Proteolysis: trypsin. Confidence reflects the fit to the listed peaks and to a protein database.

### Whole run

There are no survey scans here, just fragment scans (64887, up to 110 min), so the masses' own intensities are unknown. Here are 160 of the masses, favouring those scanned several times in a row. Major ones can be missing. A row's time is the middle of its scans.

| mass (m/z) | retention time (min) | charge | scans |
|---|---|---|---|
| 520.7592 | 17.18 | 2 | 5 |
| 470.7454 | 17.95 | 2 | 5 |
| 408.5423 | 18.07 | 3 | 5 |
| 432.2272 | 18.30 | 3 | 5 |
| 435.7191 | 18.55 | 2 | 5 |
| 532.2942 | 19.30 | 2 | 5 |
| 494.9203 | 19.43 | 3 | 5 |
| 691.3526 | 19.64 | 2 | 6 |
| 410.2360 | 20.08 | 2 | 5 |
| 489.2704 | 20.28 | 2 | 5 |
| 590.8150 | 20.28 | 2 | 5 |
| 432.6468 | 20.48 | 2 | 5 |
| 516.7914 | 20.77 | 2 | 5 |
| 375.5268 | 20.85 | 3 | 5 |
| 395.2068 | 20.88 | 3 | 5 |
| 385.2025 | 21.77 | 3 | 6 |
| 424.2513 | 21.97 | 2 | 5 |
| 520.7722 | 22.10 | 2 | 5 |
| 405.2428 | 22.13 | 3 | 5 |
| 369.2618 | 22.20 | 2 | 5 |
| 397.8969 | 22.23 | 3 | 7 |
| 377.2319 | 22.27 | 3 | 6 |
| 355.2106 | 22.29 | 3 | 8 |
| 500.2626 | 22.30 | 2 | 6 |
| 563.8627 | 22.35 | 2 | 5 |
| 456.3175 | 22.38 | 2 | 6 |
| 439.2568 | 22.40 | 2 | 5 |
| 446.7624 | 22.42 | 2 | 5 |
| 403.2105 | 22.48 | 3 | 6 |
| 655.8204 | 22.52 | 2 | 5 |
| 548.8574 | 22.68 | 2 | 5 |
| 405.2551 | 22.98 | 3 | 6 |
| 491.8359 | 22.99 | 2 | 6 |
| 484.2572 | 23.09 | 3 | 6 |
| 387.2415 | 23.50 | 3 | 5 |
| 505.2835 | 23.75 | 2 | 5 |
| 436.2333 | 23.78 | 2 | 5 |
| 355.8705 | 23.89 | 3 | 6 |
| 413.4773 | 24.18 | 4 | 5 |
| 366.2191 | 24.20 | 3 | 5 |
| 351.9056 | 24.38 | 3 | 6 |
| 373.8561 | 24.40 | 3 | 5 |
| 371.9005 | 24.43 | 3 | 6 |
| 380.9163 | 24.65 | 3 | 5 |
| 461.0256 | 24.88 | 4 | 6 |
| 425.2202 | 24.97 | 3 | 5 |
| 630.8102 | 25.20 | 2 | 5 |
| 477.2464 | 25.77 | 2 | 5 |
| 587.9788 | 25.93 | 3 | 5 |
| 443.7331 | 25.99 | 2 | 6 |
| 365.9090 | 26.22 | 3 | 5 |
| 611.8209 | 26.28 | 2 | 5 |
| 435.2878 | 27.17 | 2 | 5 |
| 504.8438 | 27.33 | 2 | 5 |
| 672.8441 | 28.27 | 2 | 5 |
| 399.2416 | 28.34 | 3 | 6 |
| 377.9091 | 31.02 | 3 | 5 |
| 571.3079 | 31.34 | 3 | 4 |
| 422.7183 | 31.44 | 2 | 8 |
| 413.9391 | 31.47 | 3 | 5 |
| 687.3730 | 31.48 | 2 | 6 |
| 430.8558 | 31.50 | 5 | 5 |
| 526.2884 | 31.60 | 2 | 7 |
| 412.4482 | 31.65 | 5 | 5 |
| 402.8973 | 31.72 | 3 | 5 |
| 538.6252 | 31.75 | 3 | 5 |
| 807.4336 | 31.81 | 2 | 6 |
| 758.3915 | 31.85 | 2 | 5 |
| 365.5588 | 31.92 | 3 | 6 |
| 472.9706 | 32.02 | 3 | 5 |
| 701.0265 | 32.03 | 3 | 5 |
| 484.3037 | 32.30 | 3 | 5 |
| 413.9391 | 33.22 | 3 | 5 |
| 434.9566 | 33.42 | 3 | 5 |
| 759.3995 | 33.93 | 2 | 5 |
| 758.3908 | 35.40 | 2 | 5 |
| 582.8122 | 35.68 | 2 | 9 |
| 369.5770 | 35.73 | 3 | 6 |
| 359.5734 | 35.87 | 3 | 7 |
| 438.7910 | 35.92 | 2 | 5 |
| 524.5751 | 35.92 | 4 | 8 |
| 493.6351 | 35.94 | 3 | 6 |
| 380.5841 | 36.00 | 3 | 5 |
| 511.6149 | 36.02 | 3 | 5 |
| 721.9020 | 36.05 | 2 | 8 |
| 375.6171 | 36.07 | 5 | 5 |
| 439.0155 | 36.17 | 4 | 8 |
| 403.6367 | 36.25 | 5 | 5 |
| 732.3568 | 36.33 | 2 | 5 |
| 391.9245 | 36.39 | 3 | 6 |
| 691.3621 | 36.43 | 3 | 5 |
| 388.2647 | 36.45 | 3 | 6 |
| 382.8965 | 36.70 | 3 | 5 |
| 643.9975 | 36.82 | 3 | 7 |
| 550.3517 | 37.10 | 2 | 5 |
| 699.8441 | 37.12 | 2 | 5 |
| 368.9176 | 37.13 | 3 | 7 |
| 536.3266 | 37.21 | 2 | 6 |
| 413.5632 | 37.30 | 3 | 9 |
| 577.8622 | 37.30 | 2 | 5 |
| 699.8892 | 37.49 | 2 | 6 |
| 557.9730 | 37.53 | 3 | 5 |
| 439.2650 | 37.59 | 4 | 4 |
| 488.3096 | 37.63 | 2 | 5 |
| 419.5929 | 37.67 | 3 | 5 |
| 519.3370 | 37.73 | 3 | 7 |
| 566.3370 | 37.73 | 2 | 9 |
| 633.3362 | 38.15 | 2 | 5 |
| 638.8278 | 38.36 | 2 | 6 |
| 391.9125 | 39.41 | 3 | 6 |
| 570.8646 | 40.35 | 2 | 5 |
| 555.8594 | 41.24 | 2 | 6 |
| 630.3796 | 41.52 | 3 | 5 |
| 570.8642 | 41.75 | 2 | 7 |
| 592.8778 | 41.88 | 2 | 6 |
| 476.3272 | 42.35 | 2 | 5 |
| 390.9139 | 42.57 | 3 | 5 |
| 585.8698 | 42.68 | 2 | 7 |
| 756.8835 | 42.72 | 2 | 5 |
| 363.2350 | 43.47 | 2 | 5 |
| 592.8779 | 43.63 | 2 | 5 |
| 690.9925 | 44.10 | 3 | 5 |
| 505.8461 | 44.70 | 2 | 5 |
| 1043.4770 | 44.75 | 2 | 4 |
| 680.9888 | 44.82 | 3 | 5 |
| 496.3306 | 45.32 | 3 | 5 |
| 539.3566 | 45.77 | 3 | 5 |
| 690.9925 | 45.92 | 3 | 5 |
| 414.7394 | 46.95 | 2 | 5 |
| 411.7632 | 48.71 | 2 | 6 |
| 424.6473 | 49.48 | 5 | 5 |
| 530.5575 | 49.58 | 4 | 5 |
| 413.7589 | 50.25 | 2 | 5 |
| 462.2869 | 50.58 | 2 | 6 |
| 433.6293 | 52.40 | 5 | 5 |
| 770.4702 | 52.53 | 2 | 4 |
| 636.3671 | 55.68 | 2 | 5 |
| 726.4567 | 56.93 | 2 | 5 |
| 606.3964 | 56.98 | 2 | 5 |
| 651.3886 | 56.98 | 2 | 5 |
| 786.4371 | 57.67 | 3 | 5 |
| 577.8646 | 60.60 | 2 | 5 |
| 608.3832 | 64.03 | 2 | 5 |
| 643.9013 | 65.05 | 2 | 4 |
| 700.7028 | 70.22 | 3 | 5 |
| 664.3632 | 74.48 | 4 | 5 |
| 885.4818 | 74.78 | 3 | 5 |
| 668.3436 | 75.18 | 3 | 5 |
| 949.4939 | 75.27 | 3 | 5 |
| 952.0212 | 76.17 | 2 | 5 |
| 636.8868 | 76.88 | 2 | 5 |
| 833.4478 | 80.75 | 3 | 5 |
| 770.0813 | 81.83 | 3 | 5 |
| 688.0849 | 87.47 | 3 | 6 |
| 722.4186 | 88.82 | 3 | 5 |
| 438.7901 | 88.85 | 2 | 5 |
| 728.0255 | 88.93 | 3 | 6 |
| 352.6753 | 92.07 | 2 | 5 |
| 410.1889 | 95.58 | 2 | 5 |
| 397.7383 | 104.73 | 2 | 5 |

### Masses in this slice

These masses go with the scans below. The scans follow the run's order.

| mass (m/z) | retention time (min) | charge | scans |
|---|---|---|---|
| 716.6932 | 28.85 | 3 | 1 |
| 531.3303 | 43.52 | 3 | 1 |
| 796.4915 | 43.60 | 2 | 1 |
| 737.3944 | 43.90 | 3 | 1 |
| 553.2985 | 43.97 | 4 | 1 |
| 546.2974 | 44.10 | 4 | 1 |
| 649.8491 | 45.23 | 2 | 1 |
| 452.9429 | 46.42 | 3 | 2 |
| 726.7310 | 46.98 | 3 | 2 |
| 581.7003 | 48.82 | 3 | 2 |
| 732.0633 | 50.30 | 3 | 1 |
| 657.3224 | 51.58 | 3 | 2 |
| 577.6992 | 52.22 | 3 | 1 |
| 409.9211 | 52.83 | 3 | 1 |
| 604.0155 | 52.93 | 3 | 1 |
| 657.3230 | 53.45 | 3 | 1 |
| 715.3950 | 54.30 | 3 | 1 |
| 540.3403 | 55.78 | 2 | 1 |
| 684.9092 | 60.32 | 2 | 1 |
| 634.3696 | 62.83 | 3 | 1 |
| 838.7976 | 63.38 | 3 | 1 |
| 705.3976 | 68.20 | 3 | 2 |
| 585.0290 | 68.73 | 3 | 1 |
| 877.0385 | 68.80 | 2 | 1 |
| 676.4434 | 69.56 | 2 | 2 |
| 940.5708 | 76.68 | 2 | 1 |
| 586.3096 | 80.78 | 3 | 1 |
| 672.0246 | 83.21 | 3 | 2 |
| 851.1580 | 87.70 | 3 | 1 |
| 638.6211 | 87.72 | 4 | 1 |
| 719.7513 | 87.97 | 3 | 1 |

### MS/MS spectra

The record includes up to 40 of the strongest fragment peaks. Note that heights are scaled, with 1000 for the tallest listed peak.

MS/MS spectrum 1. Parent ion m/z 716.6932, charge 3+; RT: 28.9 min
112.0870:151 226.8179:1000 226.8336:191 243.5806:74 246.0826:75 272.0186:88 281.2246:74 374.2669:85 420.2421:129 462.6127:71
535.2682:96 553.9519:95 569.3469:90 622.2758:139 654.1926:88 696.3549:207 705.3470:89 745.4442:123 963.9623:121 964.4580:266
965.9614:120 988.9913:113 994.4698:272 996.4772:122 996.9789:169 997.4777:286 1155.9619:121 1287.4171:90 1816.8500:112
Sequences that fit: unidentified

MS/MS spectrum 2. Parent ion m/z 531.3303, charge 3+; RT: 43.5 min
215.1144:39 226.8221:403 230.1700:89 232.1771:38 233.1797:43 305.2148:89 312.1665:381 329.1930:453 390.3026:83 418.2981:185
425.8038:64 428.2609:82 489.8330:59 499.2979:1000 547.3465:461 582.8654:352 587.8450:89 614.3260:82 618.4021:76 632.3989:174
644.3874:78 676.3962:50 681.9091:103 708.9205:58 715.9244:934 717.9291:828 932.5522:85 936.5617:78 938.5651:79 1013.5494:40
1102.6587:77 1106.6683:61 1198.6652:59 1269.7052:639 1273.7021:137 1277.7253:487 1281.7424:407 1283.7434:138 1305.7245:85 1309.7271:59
Sequences that fit:
#1 (tmtpro)-IK(tmtpro)QDAVPGR	confident, 99%
Peaks accounted for:
mz,ion
215.1144,y2-NH3
305.2148,intact tag
312.1665,y3-NH3
329.1930,y3
390.3026,a1
418.2981,b1
425.8038,b2++
428.2609,y4
489.8330,b3++
499.2979,y5
547.3465,b4++
582.8654,b5++
587.8450,y8++
614.3260,y6
632.3989,b6++
676.3962,internal K(tmtpro)QD

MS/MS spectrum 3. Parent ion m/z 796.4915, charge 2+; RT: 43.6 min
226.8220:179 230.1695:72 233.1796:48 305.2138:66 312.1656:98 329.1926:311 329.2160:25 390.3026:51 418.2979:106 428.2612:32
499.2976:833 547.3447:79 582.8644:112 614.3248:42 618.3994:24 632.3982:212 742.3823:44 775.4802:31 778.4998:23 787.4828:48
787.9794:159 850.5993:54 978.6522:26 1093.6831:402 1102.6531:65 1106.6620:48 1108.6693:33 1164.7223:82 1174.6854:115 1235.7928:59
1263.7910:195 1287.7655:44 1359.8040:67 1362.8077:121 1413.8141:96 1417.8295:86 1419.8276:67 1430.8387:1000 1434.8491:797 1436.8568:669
The same neutral mass as scan 2, at another charge and at about the same time. The peaks in common include that scan's b1, b4++, b5++, b6++, y3, y4, y5 and y6.
Sequences that fit:
#1 (tmtpro)-IK(tmtpro)QDAVPGR	confident, 99%
Peaks accounted for:
mz,ion
305.2138,intact tag
312.1656,y3-NH3
329.1926,y3
390.3026,a1
418.2979,b1
428.2612,y4
499.2976,y5
547.3447,b4++
582.8644,b5++
614.3248,y6
632.3982,b6++
742.3823,y7
787.4828,precursor-H2O++
787.9794,precursor-NH3++
850.5993,b2
978.6522,b3
1093.6831,b4
1164.7223,b5
1174.6854,y8
1235.7928,a6
1263.7910,b6

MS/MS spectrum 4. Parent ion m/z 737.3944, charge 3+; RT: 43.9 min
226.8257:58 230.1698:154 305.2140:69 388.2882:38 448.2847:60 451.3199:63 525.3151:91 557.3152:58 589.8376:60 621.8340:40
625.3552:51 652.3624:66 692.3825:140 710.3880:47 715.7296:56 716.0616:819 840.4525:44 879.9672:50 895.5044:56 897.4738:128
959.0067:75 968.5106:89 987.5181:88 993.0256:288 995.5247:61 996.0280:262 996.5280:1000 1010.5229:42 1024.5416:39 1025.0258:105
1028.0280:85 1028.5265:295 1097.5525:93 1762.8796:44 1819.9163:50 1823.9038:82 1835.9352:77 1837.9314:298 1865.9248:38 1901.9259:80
Sequences that fit:
#1 (tmtpro)-M(ox)NK(tmtpro)DEAGGNW(diox)K(tmtpro)	tentative, 40%
Peaks accounted for:
mz,ion
305.2140,intact tag
451.3199,y1
557.3152,b4++
621.8340,b5++
652.3624,y2-NH3
716.0616,precursor-CH4SO+++
840.4525,y4
879.9672,y10++
897.4738,y5
968.5106,y6
1097.5525,y7

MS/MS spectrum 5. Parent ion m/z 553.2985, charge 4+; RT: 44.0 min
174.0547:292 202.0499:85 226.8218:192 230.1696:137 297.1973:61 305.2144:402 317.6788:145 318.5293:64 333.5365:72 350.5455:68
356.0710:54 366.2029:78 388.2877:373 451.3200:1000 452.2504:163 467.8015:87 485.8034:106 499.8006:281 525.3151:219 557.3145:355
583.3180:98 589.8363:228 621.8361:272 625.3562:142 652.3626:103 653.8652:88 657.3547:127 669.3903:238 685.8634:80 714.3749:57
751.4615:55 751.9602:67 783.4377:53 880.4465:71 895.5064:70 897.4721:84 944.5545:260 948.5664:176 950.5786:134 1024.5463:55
Sequences that fit:
#1 (tmtpro)-M(ox)NK(tmtpro)DEAGGNW(diox)K(tmtpro)	fairly confident, 90%
Peaks accounted for:
mz,ion
305.2144,intact tag
451.3200,y1
452.2504,b1
499.8006,b3++
557.3145,b4++
621.8361,b5++
652.3626,y2-NH3
657.3547,b6++
669.3903,y2
685.8634,b7++
714.3749,b8++
783.4377,y3
897.4721,y5

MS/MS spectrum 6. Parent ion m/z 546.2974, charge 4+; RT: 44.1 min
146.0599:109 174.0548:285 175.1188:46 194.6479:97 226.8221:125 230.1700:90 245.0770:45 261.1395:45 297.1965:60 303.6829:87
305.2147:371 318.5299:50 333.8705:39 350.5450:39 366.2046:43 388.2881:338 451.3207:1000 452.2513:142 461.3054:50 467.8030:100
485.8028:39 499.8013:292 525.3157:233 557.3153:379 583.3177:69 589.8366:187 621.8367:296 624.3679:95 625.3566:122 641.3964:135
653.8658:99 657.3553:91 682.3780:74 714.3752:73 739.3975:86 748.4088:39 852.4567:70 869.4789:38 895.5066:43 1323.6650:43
Compared with scan 5, the neutral mass is about 28.00 Da lighter. Shared peaks include that scan's b1, b3++, b4++, b5++, b6++, b8++ and y1. Moved by the same mass: that scan's y2 to 641.3964, y5 to 869.4789.
Sequences that fit:
#1 (tmtpro)-M(ox)NK(tmtpro)DEAGGNW(kyn)K(tmtpro)	fairly confident, 90%
Peaks accounted for:
mz,ion
245.0770,internal DE
305.2147,intact tag
451.3207,y1
452.2513,b1
499.8013,b3++
557.3153,b4++
621.8367,b5++
624.3679,y2-NH3
641.3964,y2
657.3553,b6++
714.3752,b8++
852.4567,y5-NH3
869.4789,y5

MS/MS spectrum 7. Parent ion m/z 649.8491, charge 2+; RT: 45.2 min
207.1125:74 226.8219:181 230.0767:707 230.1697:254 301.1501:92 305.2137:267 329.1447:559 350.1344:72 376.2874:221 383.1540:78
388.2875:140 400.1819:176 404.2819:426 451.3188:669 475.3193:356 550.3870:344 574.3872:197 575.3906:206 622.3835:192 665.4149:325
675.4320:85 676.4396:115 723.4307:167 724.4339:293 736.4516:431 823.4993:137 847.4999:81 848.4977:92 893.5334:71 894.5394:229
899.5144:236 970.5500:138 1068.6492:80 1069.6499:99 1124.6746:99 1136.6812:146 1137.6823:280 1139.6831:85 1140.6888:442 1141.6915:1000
Sequences that fit:
#1 DNVAYADVK(tmtpro)	confident, 99%
Peaks accounted for:
mz,ion
230.0767,b2
301.1501,a3
305.2137,intact tag
329.1447,b3
350.1344,internal YAD
383.1540,b4-NH3
400.1819,b4
451.3188,y1
550.3870,y2
665.4149,y3
736.4516,y4
899.5144,y5
970.5500,y6

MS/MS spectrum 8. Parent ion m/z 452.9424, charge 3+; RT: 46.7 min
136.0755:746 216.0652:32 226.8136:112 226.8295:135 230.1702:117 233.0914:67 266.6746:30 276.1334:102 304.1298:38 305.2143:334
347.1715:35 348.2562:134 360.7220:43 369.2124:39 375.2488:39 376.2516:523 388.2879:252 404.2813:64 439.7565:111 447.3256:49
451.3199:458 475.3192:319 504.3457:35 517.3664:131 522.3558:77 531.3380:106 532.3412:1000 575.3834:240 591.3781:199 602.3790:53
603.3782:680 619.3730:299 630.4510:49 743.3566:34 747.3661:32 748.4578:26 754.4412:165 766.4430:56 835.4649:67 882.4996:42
Sequences that fit:
#1 (tmtpro)-AVGAYS(-h2o)AK(tmtpro)	fairly confident, 90%
Peaks accounted for:
mz,ion
136.0755,imm(Y)
233.0914,internal YS(-h2o)
304.1298,internal AYS(-h2o)
305.2143,intact tag
348.2562,a1
369.2124,y4-NH3++
376.2516,b1
447.3256,a2
451.3199,y1
475.3192,b2
504.3457,a3
522.3558,y2
532.3412,b3
575.3834,a4
591.3781,y3
603.3782,b4
754.4412,y4
766.4430,b5
835.4649,b6
882.4996,y6

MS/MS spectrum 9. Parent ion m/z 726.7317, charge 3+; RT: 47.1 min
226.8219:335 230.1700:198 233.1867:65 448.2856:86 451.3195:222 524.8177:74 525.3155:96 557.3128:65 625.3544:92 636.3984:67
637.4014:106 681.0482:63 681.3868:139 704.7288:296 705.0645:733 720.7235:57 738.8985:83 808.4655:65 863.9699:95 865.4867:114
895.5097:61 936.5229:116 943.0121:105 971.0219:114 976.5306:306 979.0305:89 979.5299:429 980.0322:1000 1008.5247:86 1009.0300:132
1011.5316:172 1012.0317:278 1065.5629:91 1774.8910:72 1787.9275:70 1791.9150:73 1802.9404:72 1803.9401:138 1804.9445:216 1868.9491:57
Compared with scan 6, this peptide measures about 3.99 Da lighter. Shared peaks include scan 6's b4++ and y1. Shifted by that mass: scan 6's y2 to 637.4014, y5 to 865.4867.
Sequences that fit:
#1 (tmtpro)-M(ox)NK(tmtpro)DEAGGNWK(tmtpro)	fairly confident, 90%
Peaks accounted for:
mz,ion
451.3195,y1
557.3128,b4++
637.4014,y2
720.7235,precursor-H2O+++
808.4655,y4
863.9699,y10++
865.4867,y5
936.5229,y6
1065.5629,y7

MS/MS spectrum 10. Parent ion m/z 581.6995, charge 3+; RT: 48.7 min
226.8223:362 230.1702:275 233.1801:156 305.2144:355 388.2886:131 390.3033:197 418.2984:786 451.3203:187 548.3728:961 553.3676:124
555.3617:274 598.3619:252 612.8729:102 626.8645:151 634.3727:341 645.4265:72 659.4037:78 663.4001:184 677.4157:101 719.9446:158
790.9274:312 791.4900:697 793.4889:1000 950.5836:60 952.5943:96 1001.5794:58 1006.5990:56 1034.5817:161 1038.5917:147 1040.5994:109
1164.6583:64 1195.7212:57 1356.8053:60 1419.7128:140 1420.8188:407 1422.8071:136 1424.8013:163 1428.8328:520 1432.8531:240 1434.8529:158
Sequences that fit:
#1 (tmtpro)-LTDK(tmtpro)EPK(tmtpro)	confident, 99%
Peaks accounted for:
mz,ion
305.2144,intact tag
390.3033,a1
418.2984,b1
451.3203,y1
548.3728,y2
555.3617,y4++
598.3619,b5++
612.8729,y5++
634.3727,b3
659.4037,y3-H2O
663.4001,y6++
677.4157,y3
1195.7212,b5

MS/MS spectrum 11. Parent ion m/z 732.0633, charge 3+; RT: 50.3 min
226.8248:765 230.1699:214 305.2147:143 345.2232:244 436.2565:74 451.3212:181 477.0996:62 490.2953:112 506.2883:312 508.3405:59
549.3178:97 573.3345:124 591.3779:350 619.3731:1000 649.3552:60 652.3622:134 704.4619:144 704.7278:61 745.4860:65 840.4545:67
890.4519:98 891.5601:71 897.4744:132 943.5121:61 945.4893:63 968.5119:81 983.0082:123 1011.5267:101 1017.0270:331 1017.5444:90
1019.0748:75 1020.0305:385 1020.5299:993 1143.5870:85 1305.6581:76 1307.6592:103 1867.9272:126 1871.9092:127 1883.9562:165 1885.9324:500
Sequences that fit:
#1 (tmtpro)-MNK(tmtpro)DEAGGNW(diox)K(tmtpro)	tentative, 40%
Peaks accounted for:
mz,ion
305.2147,intact tag
436.2565,b1
451.3212,y1
549.3178,b4++
649.3552,b6++
652.3622,y2-NH3
840.4545,y4
897.4744,y5
968.5119,y6

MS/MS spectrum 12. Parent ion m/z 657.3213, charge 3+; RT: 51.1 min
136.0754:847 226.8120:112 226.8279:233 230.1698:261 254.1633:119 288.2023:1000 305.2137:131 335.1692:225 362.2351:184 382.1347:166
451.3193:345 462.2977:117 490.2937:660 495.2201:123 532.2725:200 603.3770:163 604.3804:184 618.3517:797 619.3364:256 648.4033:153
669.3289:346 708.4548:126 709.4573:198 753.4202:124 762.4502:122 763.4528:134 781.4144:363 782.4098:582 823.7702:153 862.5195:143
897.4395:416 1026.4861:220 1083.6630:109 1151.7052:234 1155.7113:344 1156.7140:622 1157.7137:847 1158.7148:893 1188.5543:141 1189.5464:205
Sequences that fit:
#1 (tmtpro)-GQQYYEN(deam)LHEDIR	confident, 99%
Peaks accounted for:
mz,ion
136.0754,imm(Y)
288.2023,y2
305.2137,intact tag
335.1692,y5++
362.2351,b1
382.1347,internal HED
462.2977,a2
490.2937,b2
495.2201,internal EN(deam)LH
532.2725,y4
618.3517,b3
669.3289,y5
753.4202,a4
781.4144,b4
782.4098,y6
897.4395,y7
1026.4861,y8
1188.5543,b7
1189.5464,y9

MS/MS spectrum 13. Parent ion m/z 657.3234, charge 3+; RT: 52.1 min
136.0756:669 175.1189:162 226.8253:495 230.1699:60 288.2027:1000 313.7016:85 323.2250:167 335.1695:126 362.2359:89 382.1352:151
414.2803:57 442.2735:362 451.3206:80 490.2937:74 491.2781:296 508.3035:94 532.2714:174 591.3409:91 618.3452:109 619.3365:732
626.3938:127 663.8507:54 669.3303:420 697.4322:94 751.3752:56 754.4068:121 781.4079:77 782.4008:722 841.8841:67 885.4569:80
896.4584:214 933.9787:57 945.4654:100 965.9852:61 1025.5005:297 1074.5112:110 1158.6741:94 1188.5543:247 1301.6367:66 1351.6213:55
Same precursor as scan 12. A modification may sit on another residue here, which would move the fragments between the two sites. The peaks in common include scan 12's b1, b7, y2, y4, y5 and y5++.
Sequences that fit:
#1 (tmtpro)-GQ(deam)QYYENLHEDIR	leaning, 75%
#2 (tmtpro)-GQQ(deam)YYENLHEDIR	doubtful, 25%
The fragments leave the site open.
Peaks accounted for, taking the likeliest candidate:
mz,ion
136.0756,imm(Y)
175.1189,y1
288.2027,y2
335.1695,y5++
362.2359,b1
382.1352,internal HED
491.2781,b2
532.2714,y4
591.3409,a3
619.3365,b3
669.3303,y5
754.4068,a4
782.4008,b4
841.8841,b11++
896.4584,y7
945.4654,b5
1025.5005,y8
1074.5112,b6
1188.5543,b7
1301.6367,b8
1351.6213,y10

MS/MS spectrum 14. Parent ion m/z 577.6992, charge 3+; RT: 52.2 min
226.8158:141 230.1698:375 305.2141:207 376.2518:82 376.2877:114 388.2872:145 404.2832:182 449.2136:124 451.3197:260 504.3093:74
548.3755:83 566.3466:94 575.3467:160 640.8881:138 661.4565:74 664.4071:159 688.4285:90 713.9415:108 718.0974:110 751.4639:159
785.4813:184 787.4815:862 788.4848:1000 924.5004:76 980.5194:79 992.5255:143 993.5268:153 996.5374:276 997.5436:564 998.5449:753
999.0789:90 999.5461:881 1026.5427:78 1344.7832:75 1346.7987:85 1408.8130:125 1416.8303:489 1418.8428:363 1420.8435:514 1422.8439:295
Sequences that fit:
#1 (tmtpro)-VSLEK(tmtpro)DK(tmtpro)	fairly confident, 90%
Peaks accounted for:
mz,ion
305.2141,intact tag
376.2877,a1
404.2832,b1
451.3197,y1
566.3466,y2
640.8881,b6++
664.4071,y6++

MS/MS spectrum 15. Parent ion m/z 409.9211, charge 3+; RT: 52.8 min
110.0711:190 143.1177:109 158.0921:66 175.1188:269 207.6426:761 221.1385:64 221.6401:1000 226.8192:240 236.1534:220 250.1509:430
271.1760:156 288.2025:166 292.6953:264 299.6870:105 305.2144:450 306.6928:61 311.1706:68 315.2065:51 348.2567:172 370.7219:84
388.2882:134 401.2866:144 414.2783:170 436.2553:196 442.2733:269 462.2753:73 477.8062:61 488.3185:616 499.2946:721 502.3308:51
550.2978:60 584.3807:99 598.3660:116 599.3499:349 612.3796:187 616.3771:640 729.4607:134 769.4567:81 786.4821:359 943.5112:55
Sequences that fit:
#1 (tmtpro)-HGLQSILR	confident, 99%
Peaks accounted for:
mz,ion
110.0711,imm(H)
158.0921,y1-NH3
175.1188,y1
221.6401,b1++
250.1509,b2++
271.1760,y2-NH3
288.2025,y2
299.6870,y5-H2O++
305.2144,intact tag
306.6928,b3++
370.7219,b4++
401.2866,y3
414.2783,a1
442.2733,b1
488.3185,y4
499.2946,b2
584.3807,a3
598.3660,y5-H2O
599.3499,y5-NH3
612.3796,b3
616.3771,y5
729.4607,y6
769.4567,y7-NH3
786.4821,y7

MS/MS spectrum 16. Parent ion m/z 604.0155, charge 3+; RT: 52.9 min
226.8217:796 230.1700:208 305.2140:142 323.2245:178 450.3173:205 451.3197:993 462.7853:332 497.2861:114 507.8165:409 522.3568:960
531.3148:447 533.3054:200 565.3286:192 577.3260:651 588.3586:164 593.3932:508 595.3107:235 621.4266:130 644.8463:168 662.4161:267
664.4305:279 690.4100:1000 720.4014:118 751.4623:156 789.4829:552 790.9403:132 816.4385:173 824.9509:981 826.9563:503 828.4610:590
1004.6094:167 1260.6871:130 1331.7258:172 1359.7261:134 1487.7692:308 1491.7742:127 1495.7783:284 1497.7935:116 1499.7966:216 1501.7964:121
Sequences that fit:
#1 (tmtpro)-FREYTTSVAK(tmtpro)	fairly confident, 90%
Peaks accounted for:
mz,ion
305.2140,intact tag
451.3197,y1
522.3568,y2
595.3107,b7++
621.4266,y3
644.8463,b8++
720.4014,b3-NH3
1331.7258,a9
1359.7261,b9

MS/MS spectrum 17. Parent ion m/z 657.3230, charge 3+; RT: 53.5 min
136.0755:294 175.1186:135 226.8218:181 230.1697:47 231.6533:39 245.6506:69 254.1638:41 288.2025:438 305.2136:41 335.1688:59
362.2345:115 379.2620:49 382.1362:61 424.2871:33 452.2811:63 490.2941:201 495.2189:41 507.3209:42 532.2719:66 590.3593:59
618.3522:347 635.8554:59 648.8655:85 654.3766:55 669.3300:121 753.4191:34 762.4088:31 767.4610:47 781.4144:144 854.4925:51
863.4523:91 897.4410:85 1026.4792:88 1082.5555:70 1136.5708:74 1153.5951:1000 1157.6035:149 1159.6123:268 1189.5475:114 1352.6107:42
Same precursor as scan 12, but 2 min later. The peaks in common include scan 12's b4, y2, y4, y5, y5++, y7, y8 and y9.
Sequences that fit:
#1 (tmtpro)-GQQYYEN(deam)LHEDIR	confident, 98%
Peaks accounted for:
mz,ion
136.0755,imm(Y)
175.1186,y1
288.2025,y2
305.2136,intact tag
335.1688,y5++
362.2345,b1
382.1362,internal HED
490.2941,b2
495.2189,internal EN(deam)LH
532.2719,y4
590.3593,a3
618.3522,b3
669.3300,y5
753.4191,a4
781.4144,b4
897.4410,y7
1026.4792,y8
1189.5475,y9
1352.6107,y10

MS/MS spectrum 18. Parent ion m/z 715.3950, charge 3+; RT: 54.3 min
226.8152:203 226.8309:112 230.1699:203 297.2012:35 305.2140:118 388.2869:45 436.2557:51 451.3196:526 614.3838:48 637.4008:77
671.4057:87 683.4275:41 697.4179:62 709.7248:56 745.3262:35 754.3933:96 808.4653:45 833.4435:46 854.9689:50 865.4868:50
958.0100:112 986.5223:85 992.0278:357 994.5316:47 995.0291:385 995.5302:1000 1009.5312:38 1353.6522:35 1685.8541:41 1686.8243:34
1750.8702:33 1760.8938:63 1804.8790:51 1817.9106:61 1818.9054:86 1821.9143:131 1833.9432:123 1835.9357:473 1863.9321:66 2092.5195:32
Compared with scan 9, the neutral mass is about 34.01 Da lighter. The peaks in common include that scan's y1, y2, y4 and y5.
Sequences that fit:
#1 (tmtpro)-MNK(tmtpro)D(-h2o)EAGGNWK(tmtpro)	tentative, 60%
#2 (tmtpro)-MNK(tmtpro)DE(-h2o)AGGNWK(tmtpro)	doubtful, 25%
The fragments leave the site open.
Peaks accounted for, taking the likeliest candidate:
mz,ion
305.2140,intact tag
436.2557,b1
451.3196,y1
637.4008,y2
709.7248,precursor-NH3+++
754.3933,b9++
808.4653,y4
854.9689,y10++
865.4868,y5

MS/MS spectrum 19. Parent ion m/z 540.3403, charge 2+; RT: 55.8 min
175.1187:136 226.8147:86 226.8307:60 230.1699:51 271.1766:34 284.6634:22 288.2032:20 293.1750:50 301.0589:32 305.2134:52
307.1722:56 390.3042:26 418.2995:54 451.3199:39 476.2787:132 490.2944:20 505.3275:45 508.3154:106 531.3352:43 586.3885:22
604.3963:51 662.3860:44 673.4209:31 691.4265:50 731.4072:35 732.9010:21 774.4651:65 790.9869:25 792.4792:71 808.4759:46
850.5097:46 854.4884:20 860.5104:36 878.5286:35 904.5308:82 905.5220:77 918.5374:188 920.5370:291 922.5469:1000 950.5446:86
Sequences that fit:
#1 (tmtpro)-ISVSTLR	confident, 99%
Peaks accounted for:
mz,ion
175.1187,y1
271.1766,y2-NH3
288.2032,y2
305.2134,intact tag
390.3042,a1
418.2995,b1
476.2787,y4
505.3275,b2
531.3352,precursor-H2O++
586.3885,b3-H2O
604.3963,b3
662.3860,y6
673.4209,b4-H2O
691.4265,b4
774.4651,b5-H2O
792.4792,b5

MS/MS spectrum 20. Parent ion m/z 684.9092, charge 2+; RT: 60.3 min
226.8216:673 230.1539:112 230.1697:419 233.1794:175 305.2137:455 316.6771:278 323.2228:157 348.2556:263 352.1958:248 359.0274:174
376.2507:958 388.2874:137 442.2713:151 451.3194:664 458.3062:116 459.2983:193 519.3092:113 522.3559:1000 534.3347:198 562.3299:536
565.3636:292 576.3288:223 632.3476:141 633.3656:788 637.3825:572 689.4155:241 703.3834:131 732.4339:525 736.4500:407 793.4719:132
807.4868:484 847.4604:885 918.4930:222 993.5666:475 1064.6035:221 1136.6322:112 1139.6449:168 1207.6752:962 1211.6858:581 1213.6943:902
Sequences that fit:
#1 (tmtpro)-AWAVDAK(tmtpro)	confident, 99%
Peaks accounted for:
mz,ion
305.2137,intact tag
348.2556,a1
376.2507,b1
451.3194,y1
522.3559,y2
534.3347,a2
562.3299,b2
633.3656,b3
637.3825,y3
732.4339,b4
736.4500,y4
807.4868,y5
847.4604,b5
918.4930,b6
993.5666,y6

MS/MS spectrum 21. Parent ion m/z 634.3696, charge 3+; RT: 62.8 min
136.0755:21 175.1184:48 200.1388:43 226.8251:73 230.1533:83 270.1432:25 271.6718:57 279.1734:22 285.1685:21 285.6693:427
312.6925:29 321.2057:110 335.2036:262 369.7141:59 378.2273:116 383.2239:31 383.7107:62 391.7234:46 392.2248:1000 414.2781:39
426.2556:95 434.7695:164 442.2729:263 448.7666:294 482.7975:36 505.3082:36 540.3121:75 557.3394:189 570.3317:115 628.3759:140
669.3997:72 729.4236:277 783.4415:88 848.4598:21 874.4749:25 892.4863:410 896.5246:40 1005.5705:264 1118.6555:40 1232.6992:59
Sequences that fit:
#1 (tmtpro)-HQVNILYTAPTAIR	confident, 99%
Peaks accounted for:
mz,ion
136.0755,imm(Y)
175.1184,y1
270.1432,internal TAP
279.1734,y5++
285.6693,b2++
335.2036,b3++
383.7107,b4-NH3++
392.2248,b4++
414.2781,a1
442.2729,b1
448.7666,b5++
505.3082,b6++
540.3121,y5-NH3
557.3394,y5
570.3317,b2
628.3759,y6
669.3997,b3
729.4236,y7
783.4415,b4
874.4749,y8-H2O
892.4863,y8
896.5246,b5
1005.5705,y9
1118.6555,y10
1232.6992,y11

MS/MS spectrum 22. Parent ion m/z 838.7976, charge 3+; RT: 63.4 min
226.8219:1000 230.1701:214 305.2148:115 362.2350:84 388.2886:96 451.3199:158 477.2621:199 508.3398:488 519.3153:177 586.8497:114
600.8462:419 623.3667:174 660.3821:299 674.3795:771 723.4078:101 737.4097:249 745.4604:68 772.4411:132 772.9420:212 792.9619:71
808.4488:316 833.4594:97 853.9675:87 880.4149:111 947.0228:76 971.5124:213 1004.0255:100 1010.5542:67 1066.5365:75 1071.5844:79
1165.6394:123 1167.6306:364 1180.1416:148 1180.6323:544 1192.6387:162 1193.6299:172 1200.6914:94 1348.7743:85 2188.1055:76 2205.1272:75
Sequences that fit:
#1 (tmtpro)-GDQK(tmtpro)YFPVYANDGK(tmtpro)	confident, 99%
Peaks accounted for:
mz,ion
305.2148,intact tag
362.2350,b1
451.3199,y1
477.2621,b2
508.3398,y2
519.3153,b4++
600.8462,b5++
623.3667,y3
674.3795,b6++
737.4097,y4
772.4411,b8++
772.9420,b8++ iso1
808.4488,y5
853.9675,b9++
947.0228,y11-NH3++
971.5124,y6
1004.0255,b12++
1010.5542,y12-H2O++
1167.6306,y8
1200.6914,b5

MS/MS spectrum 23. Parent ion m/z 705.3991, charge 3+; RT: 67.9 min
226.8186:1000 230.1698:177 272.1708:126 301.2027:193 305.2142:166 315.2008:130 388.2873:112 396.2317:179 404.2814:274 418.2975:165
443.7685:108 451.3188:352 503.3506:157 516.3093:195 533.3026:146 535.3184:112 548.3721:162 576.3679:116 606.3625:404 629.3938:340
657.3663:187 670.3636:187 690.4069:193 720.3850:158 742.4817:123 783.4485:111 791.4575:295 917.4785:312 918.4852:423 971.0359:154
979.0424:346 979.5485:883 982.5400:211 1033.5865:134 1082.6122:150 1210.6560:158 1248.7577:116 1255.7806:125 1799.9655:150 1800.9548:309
Sequences that fit:
#1 (tmtpro)-LTGNTLEVAQLHSTLGR	confident, 99%
Peaks accounted for:
mz,ion
305.2142,intact tag
418.2975,b1
533.3026,y5
548.3721,a3
576.3679,b3
670.3636,y6
690.4069,b4
783.4485,y7
791.4575,b5
982.5400,y9
1033.5865,b7
1210.6560,y11

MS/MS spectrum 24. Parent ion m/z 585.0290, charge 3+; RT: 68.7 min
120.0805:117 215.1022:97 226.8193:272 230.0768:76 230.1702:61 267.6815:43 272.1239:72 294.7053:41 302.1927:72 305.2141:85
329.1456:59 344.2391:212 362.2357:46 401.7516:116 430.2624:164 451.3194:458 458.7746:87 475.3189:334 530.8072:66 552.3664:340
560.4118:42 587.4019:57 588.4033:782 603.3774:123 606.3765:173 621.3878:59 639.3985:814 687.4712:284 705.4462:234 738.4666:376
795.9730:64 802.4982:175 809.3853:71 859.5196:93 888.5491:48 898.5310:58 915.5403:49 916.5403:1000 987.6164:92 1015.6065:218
Sequences that fit:
#1 (tmtpro)-GLIVDGGVVSTK(tmtpro)	confident, 99%
Peaks accounted for:
mz,ion
215.1022,internal VD
230.0768,internal DGG
267.6815,y2-H2O++
272.1239,internal VDG
305.2141,intact tag
329.1456,internal VDGG
362.2357,b1
451.3194,y1
475.3189,b2
552.3664,y2
560.4118,a3
588.4033,b3
621.3878,y3-H2O
639.3985,y3
687.4712,b4
738.4666,y4
802.4982,b5
859.5196,b6
888.5491,a7
898.5310,b7-H2O
916.5403,b7
987.6164,a8
1015.6065,b8

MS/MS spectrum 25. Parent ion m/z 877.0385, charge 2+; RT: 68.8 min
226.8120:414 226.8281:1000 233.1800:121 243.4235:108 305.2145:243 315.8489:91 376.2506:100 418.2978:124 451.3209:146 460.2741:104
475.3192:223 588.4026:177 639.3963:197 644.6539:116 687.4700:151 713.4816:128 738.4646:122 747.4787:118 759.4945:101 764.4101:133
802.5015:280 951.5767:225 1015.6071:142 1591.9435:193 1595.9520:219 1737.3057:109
The same neutral mass as scan 24, at another charge and at about the same time. Recurring here: that scan's b2, b3, b4, b5, b8, y1, y3 and y4.
Sequences that fit:
#1 (tmtpro)-GLIVDGGVVSTK(tmtpro)	confident, 98%
Peaks accounted for:
mz,ion
305.2145,intact tag
451.3209,y1
475.3192,b2
588.4026,b3
639.3963,y3
687.4700,b4
738.4646,y4
802.5015,b5
951.5767,y7
1015.6071,b8

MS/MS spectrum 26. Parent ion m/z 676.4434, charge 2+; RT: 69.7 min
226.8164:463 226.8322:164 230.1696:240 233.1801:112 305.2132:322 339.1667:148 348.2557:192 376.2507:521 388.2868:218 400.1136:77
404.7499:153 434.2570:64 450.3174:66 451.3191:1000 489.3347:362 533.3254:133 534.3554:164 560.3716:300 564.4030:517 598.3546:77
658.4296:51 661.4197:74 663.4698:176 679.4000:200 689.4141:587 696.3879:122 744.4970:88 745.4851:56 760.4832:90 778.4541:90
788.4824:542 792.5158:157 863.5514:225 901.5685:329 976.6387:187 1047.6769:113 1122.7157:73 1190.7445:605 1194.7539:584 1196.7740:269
Sequences that fit:
#1 (tmtpro)-ALAEVLK(tmtpro)	tentative, 60%
#2 (tmtpro)-ALAEVIK(tmtpro)	doubtful, 35%
The sequence fits with Ile and with Leu.
Peaks accounted for, taking the likeliest candidate:
mz,ion
305.2132,intact tag
348.2557,a1
376.2507,b1
451.3191,y1
489.3347,b2
560.3716,b3
564.4030,y2
661.4197,a4
663.4698,y3
689.4141,b4
760.4832,a5
788.4824,b5
792.5158,y4
863.5514,y5
901.5685,b6
976.6387,y6

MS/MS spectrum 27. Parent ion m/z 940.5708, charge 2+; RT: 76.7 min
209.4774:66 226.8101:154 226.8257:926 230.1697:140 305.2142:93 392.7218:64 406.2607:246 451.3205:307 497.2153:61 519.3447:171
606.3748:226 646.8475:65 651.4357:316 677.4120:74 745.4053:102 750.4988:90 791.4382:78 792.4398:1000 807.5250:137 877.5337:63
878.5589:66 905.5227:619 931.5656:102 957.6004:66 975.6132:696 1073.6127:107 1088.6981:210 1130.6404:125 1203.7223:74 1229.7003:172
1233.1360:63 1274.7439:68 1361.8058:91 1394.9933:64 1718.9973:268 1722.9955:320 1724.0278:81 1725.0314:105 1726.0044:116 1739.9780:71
Sequences that fit:
#1 (tmtpro)-TLSADLPAGVSLK(tmtpro)	confident, 99%
Peaks accounted for:
mz,ion
305.2142,intact tag
406.2607,b1
451.3205,y1
519.3447,b2
606.3748,b3
651.4357,y3
677.4120,b4
750.4988,y4
792.4398,b5
807.5250,y5
877.5337,a6
878.5589,y6
905.5227,b6
931.5656,precursor-H2O++
957.6004,y7-H2O
975.6132,y7
1073.6127,b8
1088.6981,y8
1130.6404,b9
1203.7223,y9
1229.7003,b10
1361.8058,y11

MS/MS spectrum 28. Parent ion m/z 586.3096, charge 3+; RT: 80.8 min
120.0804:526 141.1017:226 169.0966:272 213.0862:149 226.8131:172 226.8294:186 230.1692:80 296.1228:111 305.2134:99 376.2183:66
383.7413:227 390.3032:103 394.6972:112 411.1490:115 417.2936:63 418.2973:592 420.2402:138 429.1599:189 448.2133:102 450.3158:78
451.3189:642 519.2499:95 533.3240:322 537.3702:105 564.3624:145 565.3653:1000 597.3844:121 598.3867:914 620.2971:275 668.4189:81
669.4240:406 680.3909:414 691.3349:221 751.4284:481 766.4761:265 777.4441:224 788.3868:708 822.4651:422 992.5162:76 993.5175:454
Sequences that fit:
#1 (tmtpro)-DLFAAFPATAGSER	confident, 99%
Peaks accounted for:
mz,ion
120.0804,imm(F)
305.2134,intact tag
394.6972,y8++
420.2402,b1
448.2133,y4
519.2499,y5
533.3240,b2
620.2971,y6
680.3909,b3
691.3349,y7
751.4284,b4
788.3868,y8
822.4651,b5
Likely co-fragmented peptide: (tmtpro)-LFPDTDPAFK(tmtpro), 3+, precursor 587.00. Ions: y1 451.3189, b2 565.3653, y2 598.3867, y3 669.4240, y4 766.4761, b4 777.4441, b6 993.5175

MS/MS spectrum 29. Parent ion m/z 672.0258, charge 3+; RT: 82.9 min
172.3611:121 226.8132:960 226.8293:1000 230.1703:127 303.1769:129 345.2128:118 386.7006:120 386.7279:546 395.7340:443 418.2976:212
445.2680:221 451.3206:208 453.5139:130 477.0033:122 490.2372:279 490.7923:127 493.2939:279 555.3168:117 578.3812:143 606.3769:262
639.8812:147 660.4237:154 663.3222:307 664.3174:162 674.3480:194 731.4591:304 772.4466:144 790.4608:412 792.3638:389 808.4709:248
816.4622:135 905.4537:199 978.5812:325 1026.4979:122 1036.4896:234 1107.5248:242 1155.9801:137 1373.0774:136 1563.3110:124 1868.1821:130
Sequences that fit:
#1 (tmtpro)-TSITTVAMLEMTQAGR	confident, 99%
Peaks accounted for:
mz,ion
303.1769,y3
493.2939,b2
578.3812,a3
606.3769,b3
663.3222,y6
790.4608,b5-H2O
792.3638,y7
808.4709,b5
905.4537,y8
978.5812,b7
1036.4896,y9
1107.5248,y10

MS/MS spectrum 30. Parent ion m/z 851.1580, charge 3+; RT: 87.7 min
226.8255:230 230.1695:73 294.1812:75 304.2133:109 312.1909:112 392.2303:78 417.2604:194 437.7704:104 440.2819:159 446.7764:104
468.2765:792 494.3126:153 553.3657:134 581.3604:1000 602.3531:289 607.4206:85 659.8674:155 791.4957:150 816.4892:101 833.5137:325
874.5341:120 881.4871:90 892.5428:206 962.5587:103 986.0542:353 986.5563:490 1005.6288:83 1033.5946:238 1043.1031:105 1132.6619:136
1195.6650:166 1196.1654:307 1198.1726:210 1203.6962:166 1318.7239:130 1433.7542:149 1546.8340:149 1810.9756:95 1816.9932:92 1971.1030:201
Sequences that fit:
#1 (tmtpro)-YIPLTILDDAVAEPEK(tmtpro)R	confident, 99%
Peaks accounted for:
mz,ion
294.1812,internal PLT-H2O
304.2133,y2++
312.1909,internal PLT
417.2604,y4++
440.2819,a1
468.2765,b1
553.3657,a2
581.3604,b2
602.3531,y8++
607.4206,y2
659.8674,y9++
791.4957,b4
816.4892,y4-NH3
833.5137,y4
874.5341,b5-H2O
892.5428,b5
962.5587,y5
986.0542,y15++
986.5563,y15++ iso1
1005.6288,b6
1033.5946,y6
1132.6619,y7
1203.6962,y8
1318.7239,y9
1433.7542,y10
1546.8340,y11
1971.1030,y15

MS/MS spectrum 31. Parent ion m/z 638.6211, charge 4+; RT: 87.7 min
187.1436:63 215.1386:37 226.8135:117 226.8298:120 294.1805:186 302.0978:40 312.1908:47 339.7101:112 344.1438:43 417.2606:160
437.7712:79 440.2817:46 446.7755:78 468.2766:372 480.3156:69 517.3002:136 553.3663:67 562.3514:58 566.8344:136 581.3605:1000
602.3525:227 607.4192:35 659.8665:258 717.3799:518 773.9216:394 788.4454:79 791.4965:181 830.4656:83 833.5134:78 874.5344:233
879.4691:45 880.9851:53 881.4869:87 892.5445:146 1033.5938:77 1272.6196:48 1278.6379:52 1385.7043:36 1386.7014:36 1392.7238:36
The same neutral mass as scan 30, in a different charge state and at about the same time. The peaks in common include that scan's b4, b5, y2, y4, y4++, y6, y8++ and y9++.
Sequences that fit:
#1 (tmtpro)-YIPLTILDDAVAEPEK(tmtpro)R	confident, 99%
Peaks accounted for:
mz,ion
187.1436,internal LT-CO
215.1386,internal LT
294.1805,internal PLT-H2O
302.0978,internal DDA
312.1908,internal PLT
344.1438,internal LDD
417.2606,y4++
440.2817,a1
468.2766,b1
517.3002,y6++
553.3663,a2
562.3514,internal EK(tmtpro)
566.8344,y7++
581.3605,b2
602.3525,y8++
607.4192,y2
659.8665,y9++
717.3799,y10++
773.9216,y11++
788.4454,internal EPEK(tmtpro)
791.4965,b4
830.4656,y12++
833.5134,y4
874.5344,b5-H2O
880.9851,y13++
881.4869,y13++ iso1
892.5445,b5
1033.5938,y6

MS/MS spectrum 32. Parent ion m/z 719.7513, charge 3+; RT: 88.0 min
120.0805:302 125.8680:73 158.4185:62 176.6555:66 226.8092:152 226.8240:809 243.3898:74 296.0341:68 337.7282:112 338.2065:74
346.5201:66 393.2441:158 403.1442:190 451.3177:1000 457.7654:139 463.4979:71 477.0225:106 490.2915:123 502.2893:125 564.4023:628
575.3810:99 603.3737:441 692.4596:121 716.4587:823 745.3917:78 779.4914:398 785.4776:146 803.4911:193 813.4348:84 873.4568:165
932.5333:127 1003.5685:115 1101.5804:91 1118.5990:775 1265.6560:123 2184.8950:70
Sequences that fit:
#1 (tmtpro)-QGLLSEADFLSQIK(tmtpro)	confident, 99%
Peaks accounted for:
mz,ion
120.0805,imm(F)
403.1442,internal SEAD
451.3177,y1
490.2915,b2
564.4023,y2
575.3810,a3
603.3737,b3
692.4596,y3
716.4587,b4
779.4914,y4
785.4776,b5-H2O
803.4911,b5
932.5333,b6
1003.5685,b7
1118.5990,b8
1265.6560,b9

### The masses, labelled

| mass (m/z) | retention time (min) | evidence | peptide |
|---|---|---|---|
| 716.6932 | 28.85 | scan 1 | unknown |
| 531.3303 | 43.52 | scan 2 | (tmtpro)-IK(tmtpro)QDAVPGR |
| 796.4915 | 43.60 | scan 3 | (tmtpro)-IK(tmtpro)QDAVPGR |
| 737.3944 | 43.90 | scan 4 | (tmtpro)-M(ox)NK(tmtpro)DEAGGNW(diox)K(tmtpro) (only a guess) |
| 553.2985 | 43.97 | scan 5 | (tmtpro)-M(ox)NK(tmtpro)DEAGGNW(diox)K(tmtpro) |
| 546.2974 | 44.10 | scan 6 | (tmtpro)-M(ox)NK(tmtpro)DEAGGNW(kyn)K(tmtpro) |
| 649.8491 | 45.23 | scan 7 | DNVAYADVK(tmtpro) |
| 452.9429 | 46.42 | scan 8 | (tmtpro)-AVGAYS(-h2o)AK(tmtpro) |
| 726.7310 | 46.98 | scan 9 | (tmtpro)-M(ox)NK(tmtpro)DEAGGNWK(tmtpro) |
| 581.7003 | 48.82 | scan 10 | (tmtpro)-LTDK(tmtpro)EPK(tmtpro) |
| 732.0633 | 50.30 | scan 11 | (tmtpro)-MNK(tmtpro)DEAGGNW(diox)K(tmtpro) (only a guess) |
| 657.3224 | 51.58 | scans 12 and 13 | (tmtpro)-GQQYYEN(deam)LHEDIR |
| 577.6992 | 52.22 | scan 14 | (tmtpro)-VSLEK(tmtpro)DK(tmtpro) |
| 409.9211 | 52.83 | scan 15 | (tmtpro)-HGLQSILR |
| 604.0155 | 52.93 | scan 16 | (tmtpro)-FREYTTSVAK(tmtpro) |
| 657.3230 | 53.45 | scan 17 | (tmtpro)-GQQYYEN(deam)LHEDIR |
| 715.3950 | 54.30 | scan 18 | (tmtpro)-MNK(tmtpro)D(-h2o)EAGGNWK(tmtpro) (site uncertain) |
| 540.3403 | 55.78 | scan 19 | (tmtpro)-ISVSTLR |
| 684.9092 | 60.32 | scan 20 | (tmtpro)-AWAVDAK(tmtpro) |
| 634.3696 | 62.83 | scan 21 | (tmtpro)-HQVNILYTAPTAIR |
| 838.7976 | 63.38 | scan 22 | (tmtpro)-GDQK(tmtpro)YFPVYANDGK(tmtpro) |
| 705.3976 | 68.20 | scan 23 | (tmtpro)-LTGNTLEVAQLHSTLGR |
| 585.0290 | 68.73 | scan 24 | (tmtpro)-GLIVDGGVVSTK(tmtpro) |
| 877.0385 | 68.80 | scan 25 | (tmtpro)-GLIVDGGVVSTK(tmtpro) |
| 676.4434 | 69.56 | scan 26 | (tmtpro)-ALAEVLK(tmtpro) (I or L uncertain) |
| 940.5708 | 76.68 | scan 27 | (tmtpro)-TLSADLPAGVSLK(tmtpro) |
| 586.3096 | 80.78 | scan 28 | (tmtpro)-DLFAAFPATAGSER |
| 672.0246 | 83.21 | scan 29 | (tmtpro)-TSITTVAMLEMTQAGR |
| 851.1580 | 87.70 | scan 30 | (tmtpro)-YIPLTILDDAVAEPEK(tmtpro)R |
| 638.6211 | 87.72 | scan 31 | (tmtpro)-YIPLTILDDAVAEPEK(tmtpro)R |
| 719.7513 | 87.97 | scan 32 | (tmtpro)-QGLLSEADFLSQIK(tmtpro) |